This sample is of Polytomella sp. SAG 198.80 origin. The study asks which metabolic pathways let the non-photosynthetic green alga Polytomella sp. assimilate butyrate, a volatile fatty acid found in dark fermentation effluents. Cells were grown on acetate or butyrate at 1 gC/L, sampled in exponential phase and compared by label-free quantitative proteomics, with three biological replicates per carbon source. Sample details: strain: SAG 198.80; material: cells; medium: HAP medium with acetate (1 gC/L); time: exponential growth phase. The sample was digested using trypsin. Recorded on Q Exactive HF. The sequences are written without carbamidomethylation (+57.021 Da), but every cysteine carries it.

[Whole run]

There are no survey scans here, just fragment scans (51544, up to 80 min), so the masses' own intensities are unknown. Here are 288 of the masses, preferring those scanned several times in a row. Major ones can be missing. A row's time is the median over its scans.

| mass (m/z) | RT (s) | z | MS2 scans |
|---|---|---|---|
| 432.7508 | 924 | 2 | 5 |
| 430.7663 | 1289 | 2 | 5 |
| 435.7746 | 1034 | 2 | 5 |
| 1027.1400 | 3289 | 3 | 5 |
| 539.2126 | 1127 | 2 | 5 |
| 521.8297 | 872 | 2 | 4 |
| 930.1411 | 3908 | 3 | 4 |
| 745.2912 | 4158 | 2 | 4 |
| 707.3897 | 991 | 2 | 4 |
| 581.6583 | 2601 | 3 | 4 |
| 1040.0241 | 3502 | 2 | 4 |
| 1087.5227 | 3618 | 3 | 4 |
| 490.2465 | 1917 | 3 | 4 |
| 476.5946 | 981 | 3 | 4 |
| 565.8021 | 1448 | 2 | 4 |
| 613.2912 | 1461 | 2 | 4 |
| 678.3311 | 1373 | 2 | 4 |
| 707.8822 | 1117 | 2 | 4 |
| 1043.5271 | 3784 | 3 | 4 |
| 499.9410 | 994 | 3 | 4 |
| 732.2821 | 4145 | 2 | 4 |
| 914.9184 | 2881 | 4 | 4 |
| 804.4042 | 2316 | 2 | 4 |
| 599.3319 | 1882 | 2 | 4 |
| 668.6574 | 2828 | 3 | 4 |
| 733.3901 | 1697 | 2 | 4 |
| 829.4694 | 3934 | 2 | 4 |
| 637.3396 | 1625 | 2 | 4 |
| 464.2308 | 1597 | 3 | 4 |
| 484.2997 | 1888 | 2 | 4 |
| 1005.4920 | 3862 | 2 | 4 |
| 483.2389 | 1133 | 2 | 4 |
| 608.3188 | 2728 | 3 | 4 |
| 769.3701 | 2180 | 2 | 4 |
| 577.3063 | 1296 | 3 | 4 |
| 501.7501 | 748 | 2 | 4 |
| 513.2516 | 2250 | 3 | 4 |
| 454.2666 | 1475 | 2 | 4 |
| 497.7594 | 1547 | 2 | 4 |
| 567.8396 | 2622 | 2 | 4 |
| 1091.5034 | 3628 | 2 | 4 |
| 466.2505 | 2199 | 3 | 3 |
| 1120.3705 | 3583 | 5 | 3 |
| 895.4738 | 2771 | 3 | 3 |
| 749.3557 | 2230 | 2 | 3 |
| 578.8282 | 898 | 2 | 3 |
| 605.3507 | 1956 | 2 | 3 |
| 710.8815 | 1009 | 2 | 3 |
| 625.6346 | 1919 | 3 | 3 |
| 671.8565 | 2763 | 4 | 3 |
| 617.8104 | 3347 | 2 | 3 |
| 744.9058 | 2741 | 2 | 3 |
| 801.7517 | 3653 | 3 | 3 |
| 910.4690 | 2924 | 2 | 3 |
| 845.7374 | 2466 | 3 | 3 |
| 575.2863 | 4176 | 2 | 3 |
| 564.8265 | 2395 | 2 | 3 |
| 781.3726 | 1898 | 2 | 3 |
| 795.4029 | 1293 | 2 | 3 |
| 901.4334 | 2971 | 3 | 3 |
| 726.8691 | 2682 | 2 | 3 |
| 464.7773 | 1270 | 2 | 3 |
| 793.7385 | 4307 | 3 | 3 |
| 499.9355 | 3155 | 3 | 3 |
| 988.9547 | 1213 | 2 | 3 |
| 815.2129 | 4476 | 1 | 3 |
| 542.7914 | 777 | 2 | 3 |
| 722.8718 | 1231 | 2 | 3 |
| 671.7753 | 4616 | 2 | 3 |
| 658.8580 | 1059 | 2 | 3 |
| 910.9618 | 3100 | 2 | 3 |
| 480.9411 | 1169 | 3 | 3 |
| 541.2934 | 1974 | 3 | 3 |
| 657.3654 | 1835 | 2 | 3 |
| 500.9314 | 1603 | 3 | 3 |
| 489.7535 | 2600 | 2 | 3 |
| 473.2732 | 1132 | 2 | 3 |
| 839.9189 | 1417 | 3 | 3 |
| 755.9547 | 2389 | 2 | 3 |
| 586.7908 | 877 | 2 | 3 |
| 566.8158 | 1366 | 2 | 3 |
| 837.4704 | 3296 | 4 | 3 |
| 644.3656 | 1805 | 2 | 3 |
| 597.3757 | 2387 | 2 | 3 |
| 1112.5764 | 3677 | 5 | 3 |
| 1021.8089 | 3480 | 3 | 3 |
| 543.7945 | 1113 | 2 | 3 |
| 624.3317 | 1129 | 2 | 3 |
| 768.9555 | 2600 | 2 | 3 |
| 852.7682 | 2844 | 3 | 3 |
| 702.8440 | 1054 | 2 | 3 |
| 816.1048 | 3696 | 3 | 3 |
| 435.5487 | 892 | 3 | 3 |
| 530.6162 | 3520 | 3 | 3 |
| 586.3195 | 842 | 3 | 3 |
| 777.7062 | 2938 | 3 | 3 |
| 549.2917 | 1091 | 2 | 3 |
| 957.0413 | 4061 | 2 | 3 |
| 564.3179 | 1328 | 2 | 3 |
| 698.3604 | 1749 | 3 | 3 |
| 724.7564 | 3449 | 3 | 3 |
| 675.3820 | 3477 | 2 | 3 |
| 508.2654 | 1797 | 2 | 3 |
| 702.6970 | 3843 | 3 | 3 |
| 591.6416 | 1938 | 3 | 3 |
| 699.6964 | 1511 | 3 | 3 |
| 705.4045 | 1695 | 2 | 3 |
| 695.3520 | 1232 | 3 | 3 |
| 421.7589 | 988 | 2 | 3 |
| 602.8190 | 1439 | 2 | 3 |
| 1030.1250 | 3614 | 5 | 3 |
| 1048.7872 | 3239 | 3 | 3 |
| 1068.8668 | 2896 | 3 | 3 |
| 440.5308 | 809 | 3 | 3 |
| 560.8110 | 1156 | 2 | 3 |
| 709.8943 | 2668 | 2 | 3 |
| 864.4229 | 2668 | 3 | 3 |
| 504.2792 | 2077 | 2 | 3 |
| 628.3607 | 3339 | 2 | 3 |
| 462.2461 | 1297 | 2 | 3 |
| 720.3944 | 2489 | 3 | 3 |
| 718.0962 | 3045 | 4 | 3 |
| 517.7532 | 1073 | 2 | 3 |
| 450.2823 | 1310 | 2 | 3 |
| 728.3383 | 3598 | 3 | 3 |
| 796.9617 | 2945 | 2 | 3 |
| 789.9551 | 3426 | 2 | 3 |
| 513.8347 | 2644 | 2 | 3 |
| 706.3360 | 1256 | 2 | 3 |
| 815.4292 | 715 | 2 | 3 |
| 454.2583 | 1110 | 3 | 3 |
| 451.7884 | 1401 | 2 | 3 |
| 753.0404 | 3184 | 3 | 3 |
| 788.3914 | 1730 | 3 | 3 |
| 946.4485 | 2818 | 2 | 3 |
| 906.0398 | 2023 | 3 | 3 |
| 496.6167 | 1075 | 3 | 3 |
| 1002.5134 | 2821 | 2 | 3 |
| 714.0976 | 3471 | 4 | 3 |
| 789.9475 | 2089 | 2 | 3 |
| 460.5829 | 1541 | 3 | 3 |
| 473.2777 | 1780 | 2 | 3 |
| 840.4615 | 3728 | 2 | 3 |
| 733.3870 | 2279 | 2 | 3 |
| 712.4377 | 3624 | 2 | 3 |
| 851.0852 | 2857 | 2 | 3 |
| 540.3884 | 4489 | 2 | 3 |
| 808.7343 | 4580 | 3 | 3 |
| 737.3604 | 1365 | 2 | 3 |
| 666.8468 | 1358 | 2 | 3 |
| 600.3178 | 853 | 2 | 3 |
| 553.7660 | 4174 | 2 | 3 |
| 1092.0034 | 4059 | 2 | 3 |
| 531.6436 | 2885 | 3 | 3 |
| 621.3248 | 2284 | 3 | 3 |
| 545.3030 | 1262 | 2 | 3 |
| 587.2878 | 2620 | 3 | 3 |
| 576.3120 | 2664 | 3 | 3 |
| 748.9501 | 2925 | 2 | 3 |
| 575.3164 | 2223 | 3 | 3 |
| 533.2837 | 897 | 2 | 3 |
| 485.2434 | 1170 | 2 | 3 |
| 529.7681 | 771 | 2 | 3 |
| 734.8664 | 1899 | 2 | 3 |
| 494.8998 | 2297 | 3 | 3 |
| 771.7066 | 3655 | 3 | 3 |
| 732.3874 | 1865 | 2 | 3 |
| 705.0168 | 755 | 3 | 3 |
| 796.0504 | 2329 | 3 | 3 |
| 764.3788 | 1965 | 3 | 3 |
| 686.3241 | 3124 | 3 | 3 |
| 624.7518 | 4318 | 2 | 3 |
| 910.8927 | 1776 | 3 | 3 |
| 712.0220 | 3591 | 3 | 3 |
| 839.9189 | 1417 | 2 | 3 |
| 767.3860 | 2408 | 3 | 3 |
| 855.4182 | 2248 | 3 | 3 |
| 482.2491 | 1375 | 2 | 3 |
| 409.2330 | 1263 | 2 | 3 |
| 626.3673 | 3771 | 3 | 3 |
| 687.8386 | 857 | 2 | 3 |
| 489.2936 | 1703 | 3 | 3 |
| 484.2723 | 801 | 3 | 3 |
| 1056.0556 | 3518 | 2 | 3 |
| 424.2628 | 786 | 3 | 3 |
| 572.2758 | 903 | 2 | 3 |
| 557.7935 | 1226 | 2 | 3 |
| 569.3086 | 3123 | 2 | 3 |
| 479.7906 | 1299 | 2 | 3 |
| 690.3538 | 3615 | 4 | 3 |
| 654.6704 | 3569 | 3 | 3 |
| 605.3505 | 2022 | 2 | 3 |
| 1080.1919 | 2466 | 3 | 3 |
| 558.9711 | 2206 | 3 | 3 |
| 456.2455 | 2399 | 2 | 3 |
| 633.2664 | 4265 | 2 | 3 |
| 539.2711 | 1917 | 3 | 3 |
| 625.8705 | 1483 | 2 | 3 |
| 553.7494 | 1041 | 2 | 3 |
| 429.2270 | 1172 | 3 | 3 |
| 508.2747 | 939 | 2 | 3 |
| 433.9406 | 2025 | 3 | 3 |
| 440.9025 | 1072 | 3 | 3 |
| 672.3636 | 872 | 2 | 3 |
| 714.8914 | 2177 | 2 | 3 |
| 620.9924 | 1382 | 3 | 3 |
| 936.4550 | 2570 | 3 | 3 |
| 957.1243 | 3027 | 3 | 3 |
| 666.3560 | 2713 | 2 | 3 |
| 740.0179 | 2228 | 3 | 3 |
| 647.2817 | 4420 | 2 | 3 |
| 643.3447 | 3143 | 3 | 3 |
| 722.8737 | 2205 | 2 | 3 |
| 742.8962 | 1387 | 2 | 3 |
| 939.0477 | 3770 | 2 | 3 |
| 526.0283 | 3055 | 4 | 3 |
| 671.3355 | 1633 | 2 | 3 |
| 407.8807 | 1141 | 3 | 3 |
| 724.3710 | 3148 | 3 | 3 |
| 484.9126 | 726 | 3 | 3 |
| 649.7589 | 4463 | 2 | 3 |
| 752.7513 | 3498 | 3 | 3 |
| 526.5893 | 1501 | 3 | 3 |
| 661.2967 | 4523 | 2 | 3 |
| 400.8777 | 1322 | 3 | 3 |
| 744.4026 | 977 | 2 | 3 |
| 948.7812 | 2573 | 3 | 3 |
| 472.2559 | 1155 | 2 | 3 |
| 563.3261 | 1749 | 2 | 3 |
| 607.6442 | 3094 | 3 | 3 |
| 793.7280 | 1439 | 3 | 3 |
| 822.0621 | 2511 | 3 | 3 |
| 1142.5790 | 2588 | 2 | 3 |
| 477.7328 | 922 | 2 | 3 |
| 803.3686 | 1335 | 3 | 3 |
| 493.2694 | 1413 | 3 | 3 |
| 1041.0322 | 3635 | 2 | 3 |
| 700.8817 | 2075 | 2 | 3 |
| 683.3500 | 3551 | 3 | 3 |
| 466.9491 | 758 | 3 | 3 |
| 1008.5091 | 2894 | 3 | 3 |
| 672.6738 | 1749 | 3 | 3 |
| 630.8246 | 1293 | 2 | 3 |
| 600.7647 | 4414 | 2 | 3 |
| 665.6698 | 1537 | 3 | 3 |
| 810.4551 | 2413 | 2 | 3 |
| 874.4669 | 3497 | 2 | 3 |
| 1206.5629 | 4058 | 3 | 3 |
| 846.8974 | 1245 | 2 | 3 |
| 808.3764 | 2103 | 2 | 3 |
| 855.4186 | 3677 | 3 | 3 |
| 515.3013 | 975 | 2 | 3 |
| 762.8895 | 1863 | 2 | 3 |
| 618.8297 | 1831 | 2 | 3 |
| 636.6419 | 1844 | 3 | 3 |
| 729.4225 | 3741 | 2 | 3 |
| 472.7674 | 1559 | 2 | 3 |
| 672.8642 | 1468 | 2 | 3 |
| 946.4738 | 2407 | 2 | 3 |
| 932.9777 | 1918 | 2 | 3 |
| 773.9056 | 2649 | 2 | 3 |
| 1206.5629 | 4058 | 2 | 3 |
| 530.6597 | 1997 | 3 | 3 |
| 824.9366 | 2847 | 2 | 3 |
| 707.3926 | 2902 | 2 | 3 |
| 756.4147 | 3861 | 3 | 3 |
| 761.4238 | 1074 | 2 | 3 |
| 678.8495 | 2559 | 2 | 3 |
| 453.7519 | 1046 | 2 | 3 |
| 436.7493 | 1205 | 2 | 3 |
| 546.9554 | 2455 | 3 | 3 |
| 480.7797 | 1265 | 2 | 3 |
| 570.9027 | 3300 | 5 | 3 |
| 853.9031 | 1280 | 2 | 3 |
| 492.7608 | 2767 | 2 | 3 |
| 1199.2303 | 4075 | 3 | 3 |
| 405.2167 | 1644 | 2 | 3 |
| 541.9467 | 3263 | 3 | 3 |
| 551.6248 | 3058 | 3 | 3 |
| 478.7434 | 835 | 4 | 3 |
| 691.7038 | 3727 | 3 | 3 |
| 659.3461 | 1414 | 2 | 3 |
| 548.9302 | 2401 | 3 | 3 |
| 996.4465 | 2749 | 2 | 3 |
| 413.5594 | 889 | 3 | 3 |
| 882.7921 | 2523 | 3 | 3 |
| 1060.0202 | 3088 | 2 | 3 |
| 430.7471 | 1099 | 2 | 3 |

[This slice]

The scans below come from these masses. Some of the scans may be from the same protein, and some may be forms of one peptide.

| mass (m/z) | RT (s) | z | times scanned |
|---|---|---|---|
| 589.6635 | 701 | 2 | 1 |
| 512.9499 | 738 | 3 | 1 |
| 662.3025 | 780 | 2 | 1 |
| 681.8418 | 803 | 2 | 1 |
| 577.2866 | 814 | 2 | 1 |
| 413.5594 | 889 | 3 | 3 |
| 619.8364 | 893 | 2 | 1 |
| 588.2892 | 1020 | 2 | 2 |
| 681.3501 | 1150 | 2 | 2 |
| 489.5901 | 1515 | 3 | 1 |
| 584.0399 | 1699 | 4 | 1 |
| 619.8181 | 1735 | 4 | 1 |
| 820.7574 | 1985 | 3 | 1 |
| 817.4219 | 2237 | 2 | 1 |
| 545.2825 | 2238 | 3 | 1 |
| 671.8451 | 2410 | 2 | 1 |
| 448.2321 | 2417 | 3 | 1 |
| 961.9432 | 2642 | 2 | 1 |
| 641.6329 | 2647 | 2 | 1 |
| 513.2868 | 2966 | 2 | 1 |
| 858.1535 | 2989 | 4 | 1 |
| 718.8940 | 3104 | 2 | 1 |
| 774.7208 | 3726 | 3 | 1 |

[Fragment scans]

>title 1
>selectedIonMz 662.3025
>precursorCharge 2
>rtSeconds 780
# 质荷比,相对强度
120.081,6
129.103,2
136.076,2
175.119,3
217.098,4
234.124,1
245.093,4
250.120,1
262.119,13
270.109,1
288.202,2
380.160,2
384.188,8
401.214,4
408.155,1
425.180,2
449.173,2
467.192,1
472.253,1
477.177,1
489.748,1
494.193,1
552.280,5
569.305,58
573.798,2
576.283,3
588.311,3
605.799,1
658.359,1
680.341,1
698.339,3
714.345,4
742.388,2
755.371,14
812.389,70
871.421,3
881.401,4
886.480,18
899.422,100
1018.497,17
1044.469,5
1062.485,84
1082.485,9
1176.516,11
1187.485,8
Possible peptides:
1. FNYSGGEPAPER - near certain, 99%
Fragment ions: 899.422 = y9; 1062.485 = y10; 812.389 = y8; 569.305 = y5; 755.371 = y7; 262.119 = b2; 384.188 = y3-NH3; 120.081 = immonium F; 552.280 = y5-NH3; 1044.469 = y10-H2O; 401.214 = y3; 245.093 = b2-NH3; 175.119 = y1; 136.076 = immonium Y; 425.180 = b3; 408.155 = b3-NH3; 234.124 = a2; 680.341 = y6-H2O; 472.253 = y4

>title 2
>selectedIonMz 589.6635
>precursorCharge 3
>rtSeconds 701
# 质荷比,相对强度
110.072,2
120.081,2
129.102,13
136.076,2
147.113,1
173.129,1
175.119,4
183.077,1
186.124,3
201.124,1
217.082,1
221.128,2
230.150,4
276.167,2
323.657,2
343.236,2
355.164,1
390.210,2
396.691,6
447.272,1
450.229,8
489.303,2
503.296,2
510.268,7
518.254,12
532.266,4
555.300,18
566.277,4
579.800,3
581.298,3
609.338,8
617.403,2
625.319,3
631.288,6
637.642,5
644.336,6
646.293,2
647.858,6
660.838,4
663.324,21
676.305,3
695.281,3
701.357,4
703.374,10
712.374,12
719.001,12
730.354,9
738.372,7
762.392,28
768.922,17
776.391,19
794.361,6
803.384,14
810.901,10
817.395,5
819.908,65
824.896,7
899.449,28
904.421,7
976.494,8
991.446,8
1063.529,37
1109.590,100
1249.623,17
Possible peptides:
1. TKIEGKPLHVCLSQR selected as M+1 - near certain, 99%
Fragment ions: 1109.590 = y9; 762.392 = y6; 899.449 = y7; 663.324 = y5; 555.300 = y9 2+; 768.922 = y13 2+; 712.374 = y12 2+; 703.374 = y12-H2O 2+; 450.229 = y7 2+; 647.858 = y11 2+; 175.119 = y1; 230.150 = b2; 186.124 = int GK; 646.293 = y5-NH3; 110.072 = immonium H; 503.296 = y4; 323.657 = y5-NH3 2+; 343.236 = b3; 390.210 = y3; 201.124 = int LS; 173.129 = int LS-CO; 447.272 = int PLHV

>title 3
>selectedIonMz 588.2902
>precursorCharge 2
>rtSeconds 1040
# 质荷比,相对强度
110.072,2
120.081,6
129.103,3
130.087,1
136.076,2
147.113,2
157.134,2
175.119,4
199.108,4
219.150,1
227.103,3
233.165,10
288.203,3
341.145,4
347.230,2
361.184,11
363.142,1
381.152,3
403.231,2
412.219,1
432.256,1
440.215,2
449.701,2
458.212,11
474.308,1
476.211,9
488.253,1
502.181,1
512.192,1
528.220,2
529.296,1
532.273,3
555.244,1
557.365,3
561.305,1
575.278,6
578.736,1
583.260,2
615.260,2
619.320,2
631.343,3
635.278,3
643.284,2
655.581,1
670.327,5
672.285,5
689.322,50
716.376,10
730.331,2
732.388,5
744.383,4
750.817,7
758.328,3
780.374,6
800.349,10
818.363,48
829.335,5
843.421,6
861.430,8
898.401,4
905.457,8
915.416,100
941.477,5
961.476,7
Possible peptides:
1. FLPENVDEGR - near certain, 99%
Fragment ions: 915.416 = y8; 689.322 = y6; 818.363 = y7; 458.212 = y8 2+; 361.184 = y3; 800.349 = y7-H2O; 233.165 = a2; 476.211 = y4; 575.278 = y5; 120.081 = immonium F; 341.145 = int PEN; 175.119 = y1; 199.108 = int PE-CO; 227.103 = int PE; 440.215 = int PENV; 449.701 = y8-NH3 2+; 555.244 = int PENVD
Probable second peptide in the scan: ALMETVEANAK (2+, m/z 588.80): 147.113 = y1; 403.231 = y4; 532.273 = y5; 631.343 = y6; 732.388 = y7; 861.430 = y8

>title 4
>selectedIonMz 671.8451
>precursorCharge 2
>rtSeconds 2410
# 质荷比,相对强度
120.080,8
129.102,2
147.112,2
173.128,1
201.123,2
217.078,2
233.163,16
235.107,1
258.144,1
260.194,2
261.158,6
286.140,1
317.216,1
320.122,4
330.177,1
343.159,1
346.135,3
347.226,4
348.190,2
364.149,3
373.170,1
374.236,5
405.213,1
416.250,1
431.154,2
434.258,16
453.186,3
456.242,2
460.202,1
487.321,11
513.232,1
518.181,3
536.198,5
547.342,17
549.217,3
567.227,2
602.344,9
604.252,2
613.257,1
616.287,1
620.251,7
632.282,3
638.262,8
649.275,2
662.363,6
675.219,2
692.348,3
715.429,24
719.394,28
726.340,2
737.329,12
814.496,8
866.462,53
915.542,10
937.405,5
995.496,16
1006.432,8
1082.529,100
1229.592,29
Possible peptides:
1. IFSEFGDISSLK - near certain, 99%
Fragment ions: 1082.529 = y10; 866.462 = y8; 1229.592 = y11; 719.394 = y7; 547.342 = y5; 995.496 = y9; 434.258 = y4; 233.163 = a2; 120.080 = immonium F; 662.363 = y6; 261.158 = b2; 320.122 = int FGD; 347.226 = y3; 346.135 = int FSE-H2O; 364.149 = int FSE; 260.194 = y2; 147.112 = y1; 129.102 = y1-H2O; 201.123 = int IS; 348.190 = b3; 286.140 = int GDI; 330.177 = b3-H2O; 373.170 = int GDIS; 173.128 = int IS-CO; 416.250 = y4-H2O; 235.107 = int FS

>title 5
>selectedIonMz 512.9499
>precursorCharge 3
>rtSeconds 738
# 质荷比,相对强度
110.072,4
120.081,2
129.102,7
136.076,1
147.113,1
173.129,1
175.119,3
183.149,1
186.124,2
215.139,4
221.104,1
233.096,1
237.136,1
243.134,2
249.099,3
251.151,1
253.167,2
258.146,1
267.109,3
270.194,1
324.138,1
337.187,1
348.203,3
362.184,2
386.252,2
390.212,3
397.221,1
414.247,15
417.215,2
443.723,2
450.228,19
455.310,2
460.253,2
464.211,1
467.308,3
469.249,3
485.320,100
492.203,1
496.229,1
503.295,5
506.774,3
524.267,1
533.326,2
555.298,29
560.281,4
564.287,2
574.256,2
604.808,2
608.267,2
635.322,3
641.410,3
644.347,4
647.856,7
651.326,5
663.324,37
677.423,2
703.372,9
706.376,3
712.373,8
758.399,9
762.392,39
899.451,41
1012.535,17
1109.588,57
Possible peptides:
1. IEGKPLHVCLSQR - near certain, 99%
Fragment ions: 1109.588 = y9; 899.451 = y7; 762.392 = y6; 663.324 = y5; 555.298 = y9 2+; 450.228 = y7 2+; 1012.535 = y8; 703.372 = y12-H2O 2+; 712.373 = y12 2+; 647.856 = y11 2+; 503.295 = y4; 110.072 = immonium H; 215.139 = a2; 348.203 = int PLH; 506.774 = y8 2+; 390.212 = y3; 175.119 = y1; 186.124 = int GK; 243.134 = b2; 237.136 = int HV; 251.151 = int LH

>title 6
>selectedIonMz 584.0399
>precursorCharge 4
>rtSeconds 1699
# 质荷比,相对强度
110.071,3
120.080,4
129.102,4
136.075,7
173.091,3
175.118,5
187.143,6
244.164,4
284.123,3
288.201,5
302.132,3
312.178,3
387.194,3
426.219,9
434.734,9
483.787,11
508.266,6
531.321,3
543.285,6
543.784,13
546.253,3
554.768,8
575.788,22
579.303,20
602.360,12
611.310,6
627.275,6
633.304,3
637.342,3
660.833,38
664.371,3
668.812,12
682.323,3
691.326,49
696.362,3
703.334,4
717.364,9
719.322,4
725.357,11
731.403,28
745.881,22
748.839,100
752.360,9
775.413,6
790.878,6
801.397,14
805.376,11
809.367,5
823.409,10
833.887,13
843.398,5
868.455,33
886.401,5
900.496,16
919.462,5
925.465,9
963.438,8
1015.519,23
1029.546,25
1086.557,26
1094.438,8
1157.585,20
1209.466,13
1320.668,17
Possible peptides:
1. AETIDGQQGLYAAFHEAKVER - near certain, 99%
Fragment ions: 660.833 = y11 2+; 868.455 = y7; 731.403 = y6; 1086.557 = y9; 1015.519 = y8; 745.881 = y13 2+; 1157.585 = y10; 579.303 = y10 2+; 1320.668 = y11; 801.397 = y14-NH3 2+; 543.784 = y9 2+; 602.360 = y5; 426.219 = y7-NH3 2+; 717.364 = y12 2+; 434.734 = y7 2+; 136.075 = immonium Y; 508.266 = y8 2+; 175.118 = y1; 120.080 = immonium F; 302.132 = b3; 173.091 = a2; 531.321 = y4; 110.071 = immonium H; 284.123 = b3-H2O

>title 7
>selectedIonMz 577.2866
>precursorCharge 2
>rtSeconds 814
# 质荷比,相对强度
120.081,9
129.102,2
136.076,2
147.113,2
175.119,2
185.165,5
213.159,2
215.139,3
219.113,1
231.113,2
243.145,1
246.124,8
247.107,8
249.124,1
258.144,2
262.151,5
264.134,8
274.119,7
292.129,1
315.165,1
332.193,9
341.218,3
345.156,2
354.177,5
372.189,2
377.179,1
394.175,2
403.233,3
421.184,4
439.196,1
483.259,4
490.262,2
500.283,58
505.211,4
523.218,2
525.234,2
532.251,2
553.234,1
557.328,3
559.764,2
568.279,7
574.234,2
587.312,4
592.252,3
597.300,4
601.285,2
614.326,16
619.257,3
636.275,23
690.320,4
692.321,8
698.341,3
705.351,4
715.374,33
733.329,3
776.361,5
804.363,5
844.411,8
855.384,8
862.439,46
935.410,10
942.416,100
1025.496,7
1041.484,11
Possible peptides:
1. QYFTNPAGQK - near certain, 99%
Fragment ions: 500.283 = y5; 862.439 = y8; 715.374 = y7; 636.275 = b5-H2O; 614.326 = y6; 332.193 = y3; 120.081 = immonium F; 264.134 = a2; 568.279 = precursor-H2O 2+; 1025.496 = y9; 274.119 = b2-H2O; 354.177 = int PAGQ; 804.363 = b7-H2O; 597.300 = y6-NH3; 483.259 = y5-NH3; 421.184 = b3-H2O; 403.233 = y4; 733.329 = b6-H2O; 698.341 = y7-NH3; 523.218 = b4-NH3; 136.076 = immonium Y; 129.102 = y1-H2O; 147.113 = y1; 258.144 = y2-NH3; 231.113 = int FT-H2O; 439.196 = b3; 315.165 = y3-NH3; 292.129 = b2; 249.124 = int FT

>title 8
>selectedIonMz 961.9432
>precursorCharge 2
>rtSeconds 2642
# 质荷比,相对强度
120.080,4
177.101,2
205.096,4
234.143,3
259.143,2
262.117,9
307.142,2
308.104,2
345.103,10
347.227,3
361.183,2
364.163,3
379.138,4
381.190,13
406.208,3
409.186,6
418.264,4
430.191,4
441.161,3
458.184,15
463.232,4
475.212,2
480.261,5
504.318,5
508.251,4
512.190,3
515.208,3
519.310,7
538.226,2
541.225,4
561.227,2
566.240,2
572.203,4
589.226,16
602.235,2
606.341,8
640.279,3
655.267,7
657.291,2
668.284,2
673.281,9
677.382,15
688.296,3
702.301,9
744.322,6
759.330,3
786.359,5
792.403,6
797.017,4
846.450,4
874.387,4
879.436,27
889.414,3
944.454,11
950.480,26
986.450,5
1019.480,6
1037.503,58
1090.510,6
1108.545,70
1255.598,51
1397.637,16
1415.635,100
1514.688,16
Possible peptides:
1. GFGFVCFASASDASTAISK - near certain, 99%
Fragment ions: 1415.635 = y14; 1108.545 = y12; 1037.503 = y11; 1255.598 = y13; 879.436 = y9; 950.480 = y10; 1397.637 = y14-H2O; 1514.688 = y15; 677.382 = y7; 381.190 = a4; 262.117 = b3; 606.341 = y6; 519.310 = y5; 409.186 = b4; 1019.480 = y11-H2O; 792.403 = y8; 480.261 = a5; 418.264 = y4; 205.096 = b2; 379.138 = int CFA; 120.080 = immonium F; 508.251 = b5; 234.143 = y2; 347.227 = y3; 177.101 = a2; 308.104 = int CF; 668.284 = b6

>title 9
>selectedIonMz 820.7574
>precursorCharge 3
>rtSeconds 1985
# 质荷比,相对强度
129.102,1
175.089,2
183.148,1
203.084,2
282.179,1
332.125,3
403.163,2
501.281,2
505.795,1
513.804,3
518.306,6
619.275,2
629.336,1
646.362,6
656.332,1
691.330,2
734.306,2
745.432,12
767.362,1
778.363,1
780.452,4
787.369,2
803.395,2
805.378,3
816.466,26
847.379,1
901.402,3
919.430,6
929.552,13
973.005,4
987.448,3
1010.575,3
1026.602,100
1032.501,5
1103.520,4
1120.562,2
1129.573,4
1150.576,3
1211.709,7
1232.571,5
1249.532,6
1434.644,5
Possible peptides:
1. AMEALNNKDFDGKPLAVQPFVR - near certain, 99%
Fragment ions: 1026.602 = y9; 816.466 = y7; 929.552 = y8; 745.432 = y6; 1211.709 = y11; 518.306 = y4; 1249.532 = b11; 646.362 = y5; 1434.644 = b13; 1129.573 = y20 2+; 973.005 = y17 2+; 987.448 = b9; 513.804 = y9 2+; 332.125 = b3; 403.163 = b4; 203.084 = b2; 175.089 = a2; 501.281 = y4-NH3; 282.179 = int PLA; 629.336 = y5-NH3

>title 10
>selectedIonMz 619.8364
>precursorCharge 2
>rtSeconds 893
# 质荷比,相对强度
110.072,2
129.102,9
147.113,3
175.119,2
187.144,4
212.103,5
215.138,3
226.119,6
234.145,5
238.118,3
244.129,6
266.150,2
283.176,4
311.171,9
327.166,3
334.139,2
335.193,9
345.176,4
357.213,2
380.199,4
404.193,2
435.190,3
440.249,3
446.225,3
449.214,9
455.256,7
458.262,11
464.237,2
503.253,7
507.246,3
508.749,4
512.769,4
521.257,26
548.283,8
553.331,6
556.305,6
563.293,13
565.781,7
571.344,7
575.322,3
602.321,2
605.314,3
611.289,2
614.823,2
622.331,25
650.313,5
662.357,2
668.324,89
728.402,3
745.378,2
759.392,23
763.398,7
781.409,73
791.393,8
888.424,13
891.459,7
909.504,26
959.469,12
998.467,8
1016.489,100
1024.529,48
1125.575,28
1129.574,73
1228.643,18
Possible peptides:
1. ITDKIFGETSK - near certain, 99%
Fragment ions: 668.324 = y6; 781.409 = y7; 1024.529 = y9; 1125.575 = y10; 521.257 = y5; 909.504 = y8; 563.293 = y10 2+; 458.262 = b4; 335.193 = y3; 129.102 = y1-H2O; 763.398 = y7-H2O; 571.344 = b5; 455.256 = y8 2+; 244.129 = int DK; 553.331 = b5-H2O; 234.145 = y2; 650.313 = y6-H2O; 187.144 = a2; 345.176 = int TDK; 512.769 = y9 2+; 440.249 = b4-H2O; 435.190 = int FGET; 147.113 = y1; 446.225 = y4-H2O; 215.138 = b2; 327.166 = int TDK-H2O; 464.237 = y4; 334.139 = int FGE; 357.213 = int DKI

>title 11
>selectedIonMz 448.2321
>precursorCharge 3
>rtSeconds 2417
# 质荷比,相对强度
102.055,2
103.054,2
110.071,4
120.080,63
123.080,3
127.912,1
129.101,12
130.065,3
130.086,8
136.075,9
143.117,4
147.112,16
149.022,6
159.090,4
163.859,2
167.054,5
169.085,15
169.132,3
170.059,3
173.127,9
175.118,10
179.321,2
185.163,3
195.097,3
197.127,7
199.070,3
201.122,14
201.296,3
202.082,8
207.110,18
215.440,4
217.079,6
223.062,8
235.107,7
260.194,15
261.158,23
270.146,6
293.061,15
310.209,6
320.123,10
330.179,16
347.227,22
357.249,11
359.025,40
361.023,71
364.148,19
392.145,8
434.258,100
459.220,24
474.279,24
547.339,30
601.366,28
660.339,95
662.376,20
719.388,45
Same neutral mass as scan 4, in a different charge state and at about the same time. Shared peaks include scan 4's b2, y1, y2, y3, y4, y5 and y7.
Possible peptides:
1. IFSEFGDISSLK - near certain, 99%
Fragment ions: 434.258 = y4; 120.080 = immonium F; 719.388 = y7; 547.339 = y5; 459.220 = b4-H2O; 261.158 = b2; 347.227 = y3; 364.148 = int FSE; 207.110 = int FS-CO; 147.112 = y1; 330.179 = b3-H2O; 260.194 = y2; 201.122 = int IS; 129.101 = y1-H2O; 320.123 = int FGD; 173.127 = int IS-CO; 130.086 = y1-NH3; 235.107 = int FS; 217.079 = int SE; 199.070 = int SE-H2O; 102.055 = immonium E

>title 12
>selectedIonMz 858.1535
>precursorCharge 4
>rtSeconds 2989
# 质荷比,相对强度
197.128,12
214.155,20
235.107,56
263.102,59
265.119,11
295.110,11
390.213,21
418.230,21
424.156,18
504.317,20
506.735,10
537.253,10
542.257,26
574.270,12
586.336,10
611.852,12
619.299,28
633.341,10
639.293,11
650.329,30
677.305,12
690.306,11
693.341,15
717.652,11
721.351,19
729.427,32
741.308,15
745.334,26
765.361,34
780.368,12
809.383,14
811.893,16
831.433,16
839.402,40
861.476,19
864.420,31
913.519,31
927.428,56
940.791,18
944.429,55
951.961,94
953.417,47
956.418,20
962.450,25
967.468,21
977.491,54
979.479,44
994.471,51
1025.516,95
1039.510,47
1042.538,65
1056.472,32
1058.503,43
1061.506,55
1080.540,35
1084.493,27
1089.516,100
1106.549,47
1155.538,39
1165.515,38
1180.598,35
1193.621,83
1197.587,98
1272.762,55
Possible peptides:
1. DFVPSPTFNN(+0.98)GHPDPNLTYAHELVDIM(+15.99)WGK selected as M+1 - long shot, 35%
2. DFVPSPTFNNGHPDPN(+0.98)LTYAHELVDIM(+15.99)WGK selected as M+1 - long shot, 30%
3. DFVPSPTFNNGHPDPNLTYAHELVDIM(+15.99)WGK selected as M+2 - long shot, 15%
4. DFVPSPTFN(+0.98)NGHPDPNLTYAHELVDIM(+15.99)WGK selected as M+1 - long shot, 5%
Fragment ions (top candidate): 1089.516 = y9-NH3; 951.961 = y16 2+; 263.102 = b2; 235.107 = a2; 1106.549 = y9; 765.361 = y6; 864.420 = y7; 650.329 = y5; 1084.493 = b20-H2O 2+; 390.213 = y3; 424.156 = int NN(+0.98)GH; 586.336 = y5-CH4SO; 537.253 = y4

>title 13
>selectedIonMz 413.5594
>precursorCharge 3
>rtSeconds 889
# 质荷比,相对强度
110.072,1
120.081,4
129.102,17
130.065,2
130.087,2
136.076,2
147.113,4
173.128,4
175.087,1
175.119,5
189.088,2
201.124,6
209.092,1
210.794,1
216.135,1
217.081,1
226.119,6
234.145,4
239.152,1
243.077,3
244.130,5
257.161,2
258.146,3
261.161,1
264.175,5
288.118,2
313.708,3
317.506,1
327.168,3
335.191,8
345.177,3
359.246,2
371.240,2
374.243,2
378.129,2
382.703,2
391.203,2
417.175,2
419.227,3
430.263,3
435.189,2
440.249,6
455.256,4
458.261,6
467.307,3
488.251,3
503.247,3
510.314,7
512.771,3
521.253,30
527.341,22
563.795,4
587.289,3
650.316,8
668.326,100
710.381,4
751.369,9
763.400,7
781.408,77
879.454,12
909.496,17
The same neutral mass as scan 10, at another charge and at about the same time. The peaks in common include that scan's y2, y3, y5, y6, y7, y8, y8 2+ and y9 2+.
Possible peptides:
1. ITDKIFGETSK - near certain, 99%
Fragment ions: 668.326 = y6; 781.408 = y7; 521.253 = y5; 909.496 = y8; 129.102 = y1-H2O; 335.191 = y3; 650.316 = y6-H2O; 763.400 = y7-H2O; 440.249 = b4-H2O; 458.261 = b4; 244.130 = int DK; 234.145 = y2; 455.256 = y8 2+; 147.113 = y1; 120.081 = immonium F; 345.177 = int TDK; 503.247 = y5-H2O; 327.168 = int TDK-H2O; 430.263 = a4; 512.771 = y9 2+; 130.087 = y1-NH3; 435.189 = int FGET; 189.088 = int TS; 391.203 = y7 2+; 288.118 = int GET; 261.161 = int IF; 216.135 = y2-H2O; 217.081 = int TD

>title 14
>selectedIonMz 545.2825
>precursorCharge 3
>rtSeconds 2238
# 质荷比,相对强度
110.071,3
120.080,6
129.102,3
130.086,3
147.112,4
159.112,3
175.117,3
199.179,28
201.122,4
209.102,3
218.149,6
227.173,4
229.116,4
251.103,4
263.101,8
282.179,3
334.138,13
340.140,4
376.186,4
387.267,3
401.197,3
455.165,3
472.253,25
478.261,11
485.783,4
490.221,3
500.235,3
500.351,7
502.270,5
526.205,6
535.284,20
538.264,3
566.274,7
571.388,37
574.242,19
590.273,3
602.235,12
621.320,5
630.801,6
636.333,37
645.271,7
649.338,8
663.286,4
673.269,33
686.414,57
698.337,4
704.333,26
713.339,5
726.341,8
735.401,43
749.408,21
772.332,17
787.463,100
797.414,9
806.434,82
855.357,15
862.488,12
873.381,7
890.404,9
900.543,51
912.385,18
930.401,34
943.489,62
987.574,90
Possible peptides:
1. LIFDAMHAVTGPYAK - near certain, 99%
Fragment ions: 806.434 = y8; 943.489 = y9; 735.401 = y7; 636.333 = y6; 199.179 = a2; 704.333 = y13 2+; 472.253 = y9 2+; 535.284 = y5; 334.138 = int FDA; 478.261 = y4; 630.801 = y12 2+; 218.149 = y2; 120.080 = immonium F; 227.173 = b2; 147.112 = y1; 376.186 = int IFD; 201.122 = y2-NH3; 340.140 = int AMH; 129.102 = y1-H2O; 110.071 = immonium H; 455.165 = int DAMH; 130.086 = y1-NH3

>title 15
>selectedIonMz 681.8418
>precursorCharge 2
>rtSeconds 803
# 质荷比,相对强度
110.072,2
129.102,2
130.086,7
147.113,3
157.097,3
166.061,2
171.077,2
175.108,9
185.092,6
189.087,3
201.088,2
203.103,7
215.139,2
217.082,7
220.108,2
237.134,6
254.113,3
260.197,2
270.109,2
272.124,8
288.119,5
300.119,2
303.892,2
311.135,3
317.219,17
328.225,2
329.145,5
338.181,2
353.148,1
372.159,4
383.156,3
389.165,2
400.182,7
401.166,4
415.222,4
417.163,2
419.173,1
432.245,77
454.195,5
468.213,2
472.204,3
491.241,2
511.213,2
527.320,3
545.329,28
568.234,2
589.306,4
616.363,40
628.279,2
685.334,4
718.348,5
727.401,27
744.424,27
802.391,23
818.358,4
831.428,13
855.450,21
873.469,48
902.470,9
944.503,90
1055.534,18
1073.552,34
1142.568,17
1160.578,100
Possible peptides:
1. TTSEAEQAIN(+0.98)GLK - near certain, 99%
Fragment ions: 1160.578 = y11; 944.503 = y9; 432.245 = y4; 873.469 = y8; 616.363 = y6; 1073.552 = y10; 545.329 = y5; 744.424 = y7; 727.401 = y7-NH3; 855.450 = y8-H2O; 1055.534 = y10-H2O; 1142.568 = y11-H2O; 317.219 = y3; 175.108 = a2; 272.124 = b3-H2O; 203.103 = b2; 400.182 = int AEQA; 217.082 = int SE; 130.086 = y1-NH3; 185.092 = b2-H2O; 288.119 = int SEA; 329.145 = int AEQ; 415.222 = y4-NH3; 818.358 = b8; 401.166 = b4-H2O; 311.135 = int AEQ-H2O; 189.087 = int TS; 147.113 = y1; 472.204 = b5-H2O; 129.102 = y1-H2O; 417.163 = int SEAE; 389.165 = int TSEA; 201.088 = int EA; 270.109 = int SEA-H2O; 260.197 = y2; 171.077 = int TS-H2O; 419.173 = b4

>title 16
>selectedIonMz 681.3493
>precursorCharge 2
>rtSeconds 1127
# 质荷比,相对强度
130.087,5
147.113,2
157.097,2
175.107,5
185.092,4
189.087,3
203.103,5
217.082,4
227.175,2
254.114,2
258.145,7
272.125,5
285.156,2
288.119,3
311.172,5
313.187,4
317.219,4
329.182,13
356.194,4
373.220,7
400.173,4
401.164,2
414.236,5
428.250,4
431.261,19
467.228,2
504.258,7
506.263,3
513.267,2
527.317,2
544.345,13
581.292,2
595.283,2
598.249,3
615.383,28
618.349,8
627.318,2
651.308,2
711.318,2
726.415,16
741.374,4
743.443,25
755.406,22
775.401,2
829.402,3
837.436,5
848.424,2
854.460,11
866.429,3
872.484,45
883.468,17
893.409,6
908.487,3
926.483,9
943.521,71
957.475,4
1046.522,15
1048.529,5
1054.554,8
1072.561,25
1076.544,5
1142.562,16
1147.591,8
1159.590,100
Relative to scan 15, this peptide measures about 0.99 Da lighter. Shared peaks include that scan's b2, y1 and y3. Moved by the same mass: that scan's y4 to 431.261, y5 to 544.345, y6 to 615.383, y7 to 743.443, y8 to 872.484.
Possible peptides:
1. TTSEAEQAINGLK - near certain, 99%
Fragment ions: 1159.590 = y11; 943.521 = y9; 872.484 = y8; 615.383 = y6; 1072.561 = y10; 743.443 = y7; 431.261 = y4; 726.415 = y7-NH3; 1142.562 = y11-NH3; 544.345 = y5; 1054.554 = y10-H2O; 175.107 = a2; 130.087 = y1-NH3; 414.236 = y4-NH3; 203.103 = b2; 272.125 = b3-H2O; 317.219 = y3; 313.187 = int QAI; 217.082 = int SE; 185.092 = b2-H2O; 356.194 = int AING; 288.119 = int SEA; 189.087 = int TS; 527.317 = y5-NH3; 147.113 = y1; 285.156 = int ING; 401.164 = b4-H2O

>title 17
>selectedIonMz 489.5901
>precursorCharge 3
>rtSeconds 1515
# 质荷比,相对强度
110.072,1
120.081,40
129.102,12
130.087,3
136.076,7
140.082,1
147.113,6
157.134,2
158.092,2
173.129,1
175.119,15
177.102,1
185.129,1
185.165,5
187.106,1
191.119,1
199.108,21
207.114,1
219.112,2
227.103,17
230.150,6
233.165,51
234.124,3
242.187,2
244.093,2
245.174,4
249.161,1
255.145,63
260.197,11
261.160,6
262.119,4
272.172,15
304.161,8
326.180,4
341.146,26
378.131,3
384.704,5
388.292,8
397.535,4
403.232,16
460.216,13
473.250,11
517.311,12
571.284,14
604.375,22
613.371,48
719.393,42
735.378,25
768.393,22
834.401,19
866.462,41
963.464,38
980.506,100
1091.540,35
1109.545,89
Possible peptides:
1. FLPENFDDTKLK - near certain, 99%
Fragment ions: 980.506 = y8; 1109.545 = y9; 233.165 = a2; 719.393 = y6; 866.462 = y7; 120.081 = immonium F; 1091.540 = y9-H2O; 341.146 = int PEN; 199.108 = int PE-CO; 227.103 = int PE; 129.102 = y1-H2O; 260.197 = y2; 388.292 = y3; 230.150 = int TK; 147.113 = y1; 261.160 = b2; 245.174 = y4 2+; 262.119 = int NF; 378.131 = int FDD; 234.124 = int NF-CO; 130.087 = y1-NH3; 242.187 = y2-H2O; 244.093 = int EN

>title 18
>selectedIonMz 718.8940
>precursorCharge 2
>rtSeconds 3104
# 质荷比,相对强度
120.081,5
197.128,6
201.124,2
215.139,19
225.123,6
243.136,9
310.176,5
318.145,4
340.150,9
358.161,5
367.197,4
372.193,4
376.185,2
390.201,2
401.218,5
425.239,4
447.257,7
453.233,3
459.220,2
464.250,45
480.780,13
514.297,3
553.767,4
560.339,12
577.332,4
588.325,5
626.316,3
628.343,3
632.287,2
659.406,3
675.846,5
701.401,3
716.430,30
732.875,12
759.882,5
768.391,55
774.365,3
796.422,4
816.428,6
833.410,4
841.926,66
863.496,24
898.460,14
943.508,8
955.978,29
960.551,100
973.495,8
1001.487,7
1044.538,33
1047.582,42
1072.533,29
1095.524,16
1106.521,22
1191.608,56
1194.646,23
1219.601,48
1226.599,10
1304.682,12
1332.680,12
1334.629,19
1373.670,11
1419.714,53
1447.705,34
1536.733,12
Possible peptides:
1. ELFSPFGVINSVK - near certain, 99%
Fragment ions: 960.551 = y9; 1191.608 = b11; 1047.582 = y10; 716.430 = y7; 863.496 = y8; 1194.646 = y11; 215.139 = a2; 480.780 = y9 2+; 560.339 = y5; 243.136 = b2; 447.257 = y4; 225.123 = b2-H2O; 120.081 = immonium F; 401.218 = int PFGV; 372.193 = b3-H2O; 628.343 = int PFGVIN; 659.406 = y6; 459.220 = b4-H2O; 390.201 = b3

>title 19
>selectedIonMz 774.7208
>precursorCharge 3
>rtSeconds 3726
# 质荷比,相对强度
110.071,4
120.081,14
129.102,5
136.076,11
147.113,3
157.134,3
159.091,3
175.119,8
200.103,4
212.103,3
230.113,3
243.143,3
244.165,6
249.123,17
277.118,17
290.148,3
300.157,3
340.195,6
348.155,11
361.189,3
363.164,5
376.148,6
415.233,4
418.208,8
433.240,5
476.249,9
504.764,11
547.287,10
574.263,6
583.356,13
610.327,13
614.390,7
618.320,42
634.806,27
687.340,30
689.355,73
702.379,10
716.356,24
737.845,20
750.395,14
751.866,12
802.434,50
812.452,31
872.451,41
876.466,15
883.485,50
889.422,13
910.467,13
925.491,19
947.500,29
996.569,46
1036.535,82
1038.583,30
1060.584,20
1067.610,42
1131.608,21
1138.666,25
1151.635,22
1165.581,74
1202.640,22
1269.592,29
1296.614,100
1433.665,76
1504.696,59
Possible peptides:
1. QTYAQLLAHMEYALAAATAER - near certain, 99%
Fragment ions: 1296.614 = y12; 1036.535 = y10; 1433.665 = y13; 1165.581 = y11; 689.355 = y7; 1504.696 = y14; 802.434 = y8; 618.320 = y6; 872.451 = b8-NH3; 687.340 = b6-H2O; 1269.592 = b11-NH3; 634.806 = b11-H2O 2+; 751.866 = b13-H2O 2+; 136.076 = immonium Y; 504.764 = b9-H2O 2+; 547.287 = y5; 476.249 = y4; 175.119 = y1; 376.148 = b3-NH3; 574.263 = b5-H2O; 363.164 = int YAQ; 200.103 = int AQ; 110.071 = immonium H; 212.103 = b2-H2O; 230.113 = b2

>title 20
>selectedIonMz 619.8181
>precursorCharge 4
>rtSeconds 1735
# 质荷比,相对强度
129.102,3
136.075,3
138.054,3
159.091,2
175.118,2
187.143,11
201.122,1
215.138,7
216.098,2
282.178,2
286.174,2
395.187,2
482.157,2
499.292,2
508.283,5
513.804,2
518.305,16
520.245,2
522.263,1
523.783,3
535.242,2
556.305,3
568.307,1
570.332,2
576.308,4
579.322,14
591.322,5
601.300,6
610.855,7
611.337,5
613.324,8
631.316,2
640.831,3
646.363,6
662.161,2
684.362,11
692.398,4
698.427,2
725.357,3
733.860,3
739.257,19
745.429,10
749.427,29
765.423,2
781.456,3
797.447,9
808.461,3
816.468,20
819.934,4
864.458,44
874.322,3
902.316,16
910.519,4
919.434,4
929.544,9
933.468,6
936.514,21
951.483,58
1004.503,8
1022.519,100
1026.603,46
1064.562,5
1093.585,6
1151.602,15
Compared with scan 9, this peptide measures about 15.99 Da heavier. The peaks in common include that scan's y4, y5, y6, y7, y8, y9 and y9 2+.
Possible peptides:
1. AM(+15.99)EALNNKDFDGKPLAVQPFVR - very likely, 90%
Fragment ions: 1026.603 = y9; 816.468 = y7; 518.305 = y4; 745.429 = y6; 929.544 = y8; 646.363 = y5; 175.118 = y1; 282.178 = int PLA; 513.804 = y9 2+

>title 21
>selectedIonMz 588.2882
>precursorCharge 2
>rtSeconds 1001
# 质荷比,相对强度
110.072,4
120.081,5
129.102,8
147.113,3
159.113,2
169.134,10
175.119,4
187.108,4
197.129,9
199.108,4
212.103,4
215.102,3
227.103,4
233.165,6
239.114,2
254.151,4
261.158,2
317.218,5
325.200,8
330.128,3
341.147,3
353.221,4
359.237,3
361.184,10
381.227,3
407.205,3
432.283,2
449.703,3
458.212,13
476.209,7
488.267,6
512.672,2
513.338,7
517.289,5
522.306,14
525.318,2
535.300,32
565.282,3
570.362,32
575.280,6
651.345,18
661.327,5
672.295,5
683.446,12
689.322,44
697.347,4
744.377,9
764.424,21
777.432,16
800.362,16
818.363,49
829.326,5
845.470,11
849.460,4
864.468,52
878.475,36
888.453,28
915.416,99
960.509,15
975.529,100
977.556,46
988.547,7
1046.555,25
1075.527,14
The same precursor as scan 3. The peaks in common include that scan's y1, y3, y4, y5, y6, y7, y8 and y8 2+.
Possible peptides:
1. FLPENVDEGR - near certain, 99%
Fragment ions: 915.416 = y8; 818.363 = y7; 689.322 = y6; 458.212 = y8 2+; 361.184 = y3; 476.209 = y4; 233.165 = a2; 575.280 = y5; 672.295 = y6-NH3; 120.081 = immonium F; 175.119 = y1; 449.703 = y8-NH3 2+; 341.147 = int PEN; 261.158 = b2
Probable second peptide in the scan: VDDCIGPVVAK (2+, m/z 586.80): 147.113 = y1; 215.102 = b2; 317.218 = y3; 330.128 = b3; 513.338 = y5; 570.362 = y6; 683.446 = y7

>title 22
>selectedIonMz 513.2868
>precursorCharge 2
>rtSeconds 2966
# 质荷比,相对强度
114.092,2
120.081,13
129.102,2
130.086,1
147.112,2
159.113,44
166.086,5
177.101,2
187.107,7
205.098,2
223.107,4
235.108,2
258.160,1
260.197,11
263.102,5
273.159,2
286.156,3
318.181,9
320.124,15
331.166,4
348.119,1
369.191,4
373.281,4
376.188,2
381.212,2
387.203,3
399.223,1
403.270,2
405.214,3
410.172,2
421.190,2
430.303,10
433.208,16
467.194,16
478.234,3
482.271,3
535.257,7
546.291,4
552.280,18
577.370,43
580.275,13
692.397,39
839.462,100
Possible peptides:
1. SVFDFGLLK - near certain, 99%
Fragment ions: 839.462 = y7; 159.113 = a2; 577.370 = y5; 692.397 = y6; 433.208 = int DFGL; 467.194 = int FDFG; 320.124 = int DFG; 120.081 = immonium F; 260.197 = y2; 430.303 = y4; 318.181 = int FGL; 187.107 = b2; 263.102 = int FD; 373.281 = y3; 235.108 = int FD-CO; 147.112 = y1; 177.101 = int FG-CO; 205.098 = int FG; 410.172 = int FDF; 129.102 = y1-H2O; 130.086 = y1-NH3

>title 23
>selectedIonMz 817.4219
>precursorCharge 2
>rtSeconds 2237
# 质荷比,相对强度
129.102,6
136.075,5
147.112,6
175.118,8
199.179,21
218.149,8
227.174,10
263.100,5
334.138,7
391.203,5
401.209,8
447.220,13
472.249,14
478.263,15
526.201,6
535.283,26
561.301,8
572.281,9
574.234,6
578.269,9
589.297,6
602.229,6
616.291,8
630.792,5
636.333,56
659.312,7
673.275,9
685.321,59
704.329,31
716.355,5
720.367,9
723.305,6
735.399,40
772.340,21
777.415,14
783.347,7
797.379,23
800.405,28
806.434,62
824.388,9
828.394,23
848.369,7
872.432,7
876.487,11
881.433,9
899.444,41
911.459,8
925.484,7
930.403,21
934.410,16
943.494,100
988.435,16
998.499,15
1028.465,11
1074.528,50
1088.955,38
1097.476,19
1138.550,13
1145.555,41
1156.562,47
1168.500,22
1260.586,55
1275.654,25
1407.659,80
The same neutral mass as scan 14, at another charge and at about the same time. Shared peaks include that scan's y5, y6, y7, y8, y9, y9 2+, y12 2+ and y13 2+.
Possible peptides:
1. LIFDAMHAVTGPYAK - near certain, 99%
Fragment ions: 943.494 = y9; 1407.659 = y13; 806.434 = y8; 636.333 = y6; 1260.586 = y12; 1074.528 = y10; 1156.562 = b11; 899.444 = b8; 1145.555 = y11; 735.399 = y7; 704.329 = y13 2+; 800.405 = a7; 535.283 = y5; 828.394 = b7; 199.179 = a2; 998.499 = b9; 478.263 = y4; 472.249 = y9 2+; 1138.550 = b11-H2O; 447.220 = int IFDA; 227.174 = b2; 881.433 = b8-H2O; 218.149 = y2; 334.138 = int FDA; 925.484 = y9-H2O; 129.102 = y1-H2O; 147.112 = y1; 136.075 = immonium Y; 630.792 = y12 2+; 263.100 = int FD

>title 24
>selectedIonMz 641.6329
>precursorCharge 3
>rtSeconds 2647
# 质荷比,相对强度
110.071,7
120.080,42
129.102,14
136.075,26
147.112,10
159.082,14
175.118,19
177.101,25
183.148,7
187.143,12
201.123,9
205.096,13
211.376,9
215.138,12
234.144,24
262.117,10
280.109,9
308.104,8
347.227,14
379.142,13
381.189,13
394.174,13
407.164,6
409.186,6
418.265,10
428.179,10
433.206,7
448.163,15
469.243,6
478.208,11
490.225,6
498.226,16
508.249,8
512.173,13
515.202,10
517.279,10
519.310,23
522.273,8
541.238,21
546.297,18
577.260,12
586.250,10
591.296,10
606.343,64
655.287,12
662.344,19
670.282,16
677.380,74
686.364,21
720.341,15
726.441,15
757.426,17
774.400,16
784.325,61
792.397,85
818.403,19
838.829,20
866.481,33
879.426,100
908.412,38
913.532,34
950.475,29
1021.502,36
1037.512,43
The same neutral mass as scan 8, in a different charge state and at about the same time. Shared peaks include that scan's y2, y3, y4, y5, y6, y7, y10 and y11.
Possible peptides:
1. GFGFVCFASASDASTAISK - near certain, 99%
Fragment ions: 677.380 = y7; 606.343 = y6; 1037.512 = y11; 120.080 = immonium F; 950.475 = y10; 177.101 = a2; 234.144 = y2; 519.310 = y5; 774.400 = y8-H2O; 347.227 = y3; 129.102 = y1-H2O; 205.096 = b2; 379.142 = int CFA; 381.189 = a4; 478.208 = int VCFA; 418.265 = y4; 147.112 = y1; 262.117 = b3; 280.109 = int CF-CO; 201.123 = y4-NH3 2+; 308.104 = int CF; 508.249 = b5; 409.186 = b4

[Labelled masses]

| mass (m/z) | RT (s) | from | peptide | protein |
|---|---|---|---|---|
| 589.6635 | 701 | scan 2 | TKIEGKPLHVCLSQR selected as M+1 | Polyadenylate-binding protein (A0A7S0UN68) |
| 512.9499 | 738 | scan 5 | IEGKPLHVCLSQR | Polyadenylate-binding protein (A0A7S0UN68) |
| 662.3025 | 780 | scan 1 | FNYSGGEPAPER | Phosphoglucomutase (A6XGS3) |
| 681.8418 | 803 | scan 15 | TTSEAEQAIN(+0.98)GLK | Polyadenylate-binding protein (A0A7S0UN68) |
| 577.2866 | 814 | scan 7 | QYFTNPAGQK | Polyadenylate-binding protein (A0A7S0UN68) |
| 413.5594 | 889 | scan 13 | ITDKIFGETSK | Phosphoglucomutase (A6XGS3) |
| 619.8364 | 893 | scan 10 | ITDKIFGETSK | Phosphoglucomutase (A6XGS3) |
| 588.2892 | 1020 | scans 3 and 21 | FLPENVDEGR | Polyadenylate-binding protein (A0A7S0UN68) |
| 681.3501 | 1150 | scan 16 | TTSEAEQAINGLK | Polyadenylate-binding protein (A0A7S0UN68) |
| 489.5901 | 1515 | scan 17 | FLPENFDDTKLK | Polyadenylate-binding protein (A0A7S0UN68) |
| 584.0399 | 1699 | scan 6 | AETIDGQQGLYAAFHEAKVER | Polyadenylate-binding protein (A0A7S0UN68) |
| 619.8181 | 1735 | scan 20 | AM(+15.99)EALNNKDFDGKPLAVQPFVR | Polyadenylate-binding protein (A0A7S0UN68) |
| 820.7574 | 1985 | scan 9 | AMEALNNKDFDGKPLAVQPFVR | Polyadenylate-binding protein (A0A7S0UN68) |
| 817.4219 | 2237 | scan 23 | LIFDAMHAVTGPYAK | Phosphoglucomutase (A6XGS3) |
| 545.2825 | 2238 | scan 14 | LIFDAMHAVTGPYAK | Phosphoglucomutase (A6XGS3) |
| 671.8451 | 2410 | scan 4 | IFSEFGDISSLK | Polyadenylate-binding protein (A0A7S0UN68) |
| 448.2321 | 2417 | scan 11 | IFSEFGDISSLK | Polyadenylate-binding protein (A0A7S0UN68) |
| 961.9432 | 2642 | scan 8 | GFGFVCFASASDASTAISK | Polyadenylate-binding protein (A0A7S0UN68) |
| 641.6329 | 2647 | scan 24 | GFGFVCFASASDASTAISK | Polyadenylate-binding protein (A0A7S0UN68) |
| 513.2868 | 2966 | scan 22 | SVFDFGLLK | Phosphoglucomutase (A6XGS3) |
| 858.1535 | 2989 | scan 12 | DFVPSPTFNN(+0.98)GHPDPNLTYAHELVDIM(+15.99)WGK selected as M+1 (uncertain) | Phosphoglucomutase (A6XGS3) |
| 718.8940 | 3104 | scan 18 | ELFSPFGVINSVK | Polyadenylate-binding protein (A0A7S0UN68) |
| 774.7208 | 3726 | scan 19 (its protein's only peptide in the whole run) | QTYAQLLAHMEYALAAATAER | Peptidase C14 caspase domain-containing protein (A0A7S0YE44) (rests on one peptide) |

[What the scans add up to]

- Scans 1, 10, 12, 13, 14, 22 and 23: 5 peptides of Phosphoglucomutase (A6XGS3, Polytomella parva). These scans cover residues 22-44, 86-94, 104-118 and 134-163 of its 167 residues.
- Scans 2, 3, 4, 5, 6, 7, 8, 9, 11, 15, 16, 17, 18, 20, 21 and 24: 11 peptides of Polyadenylate-binding protein (PPAR00522_LOCUS1012, A0A7S0UN68, Polytomella parva). These scans cover residues 148-159, 185-206, 223-232, 266-299, 327-351, 362-380, 384-398 and 481-490 of its 646 residues.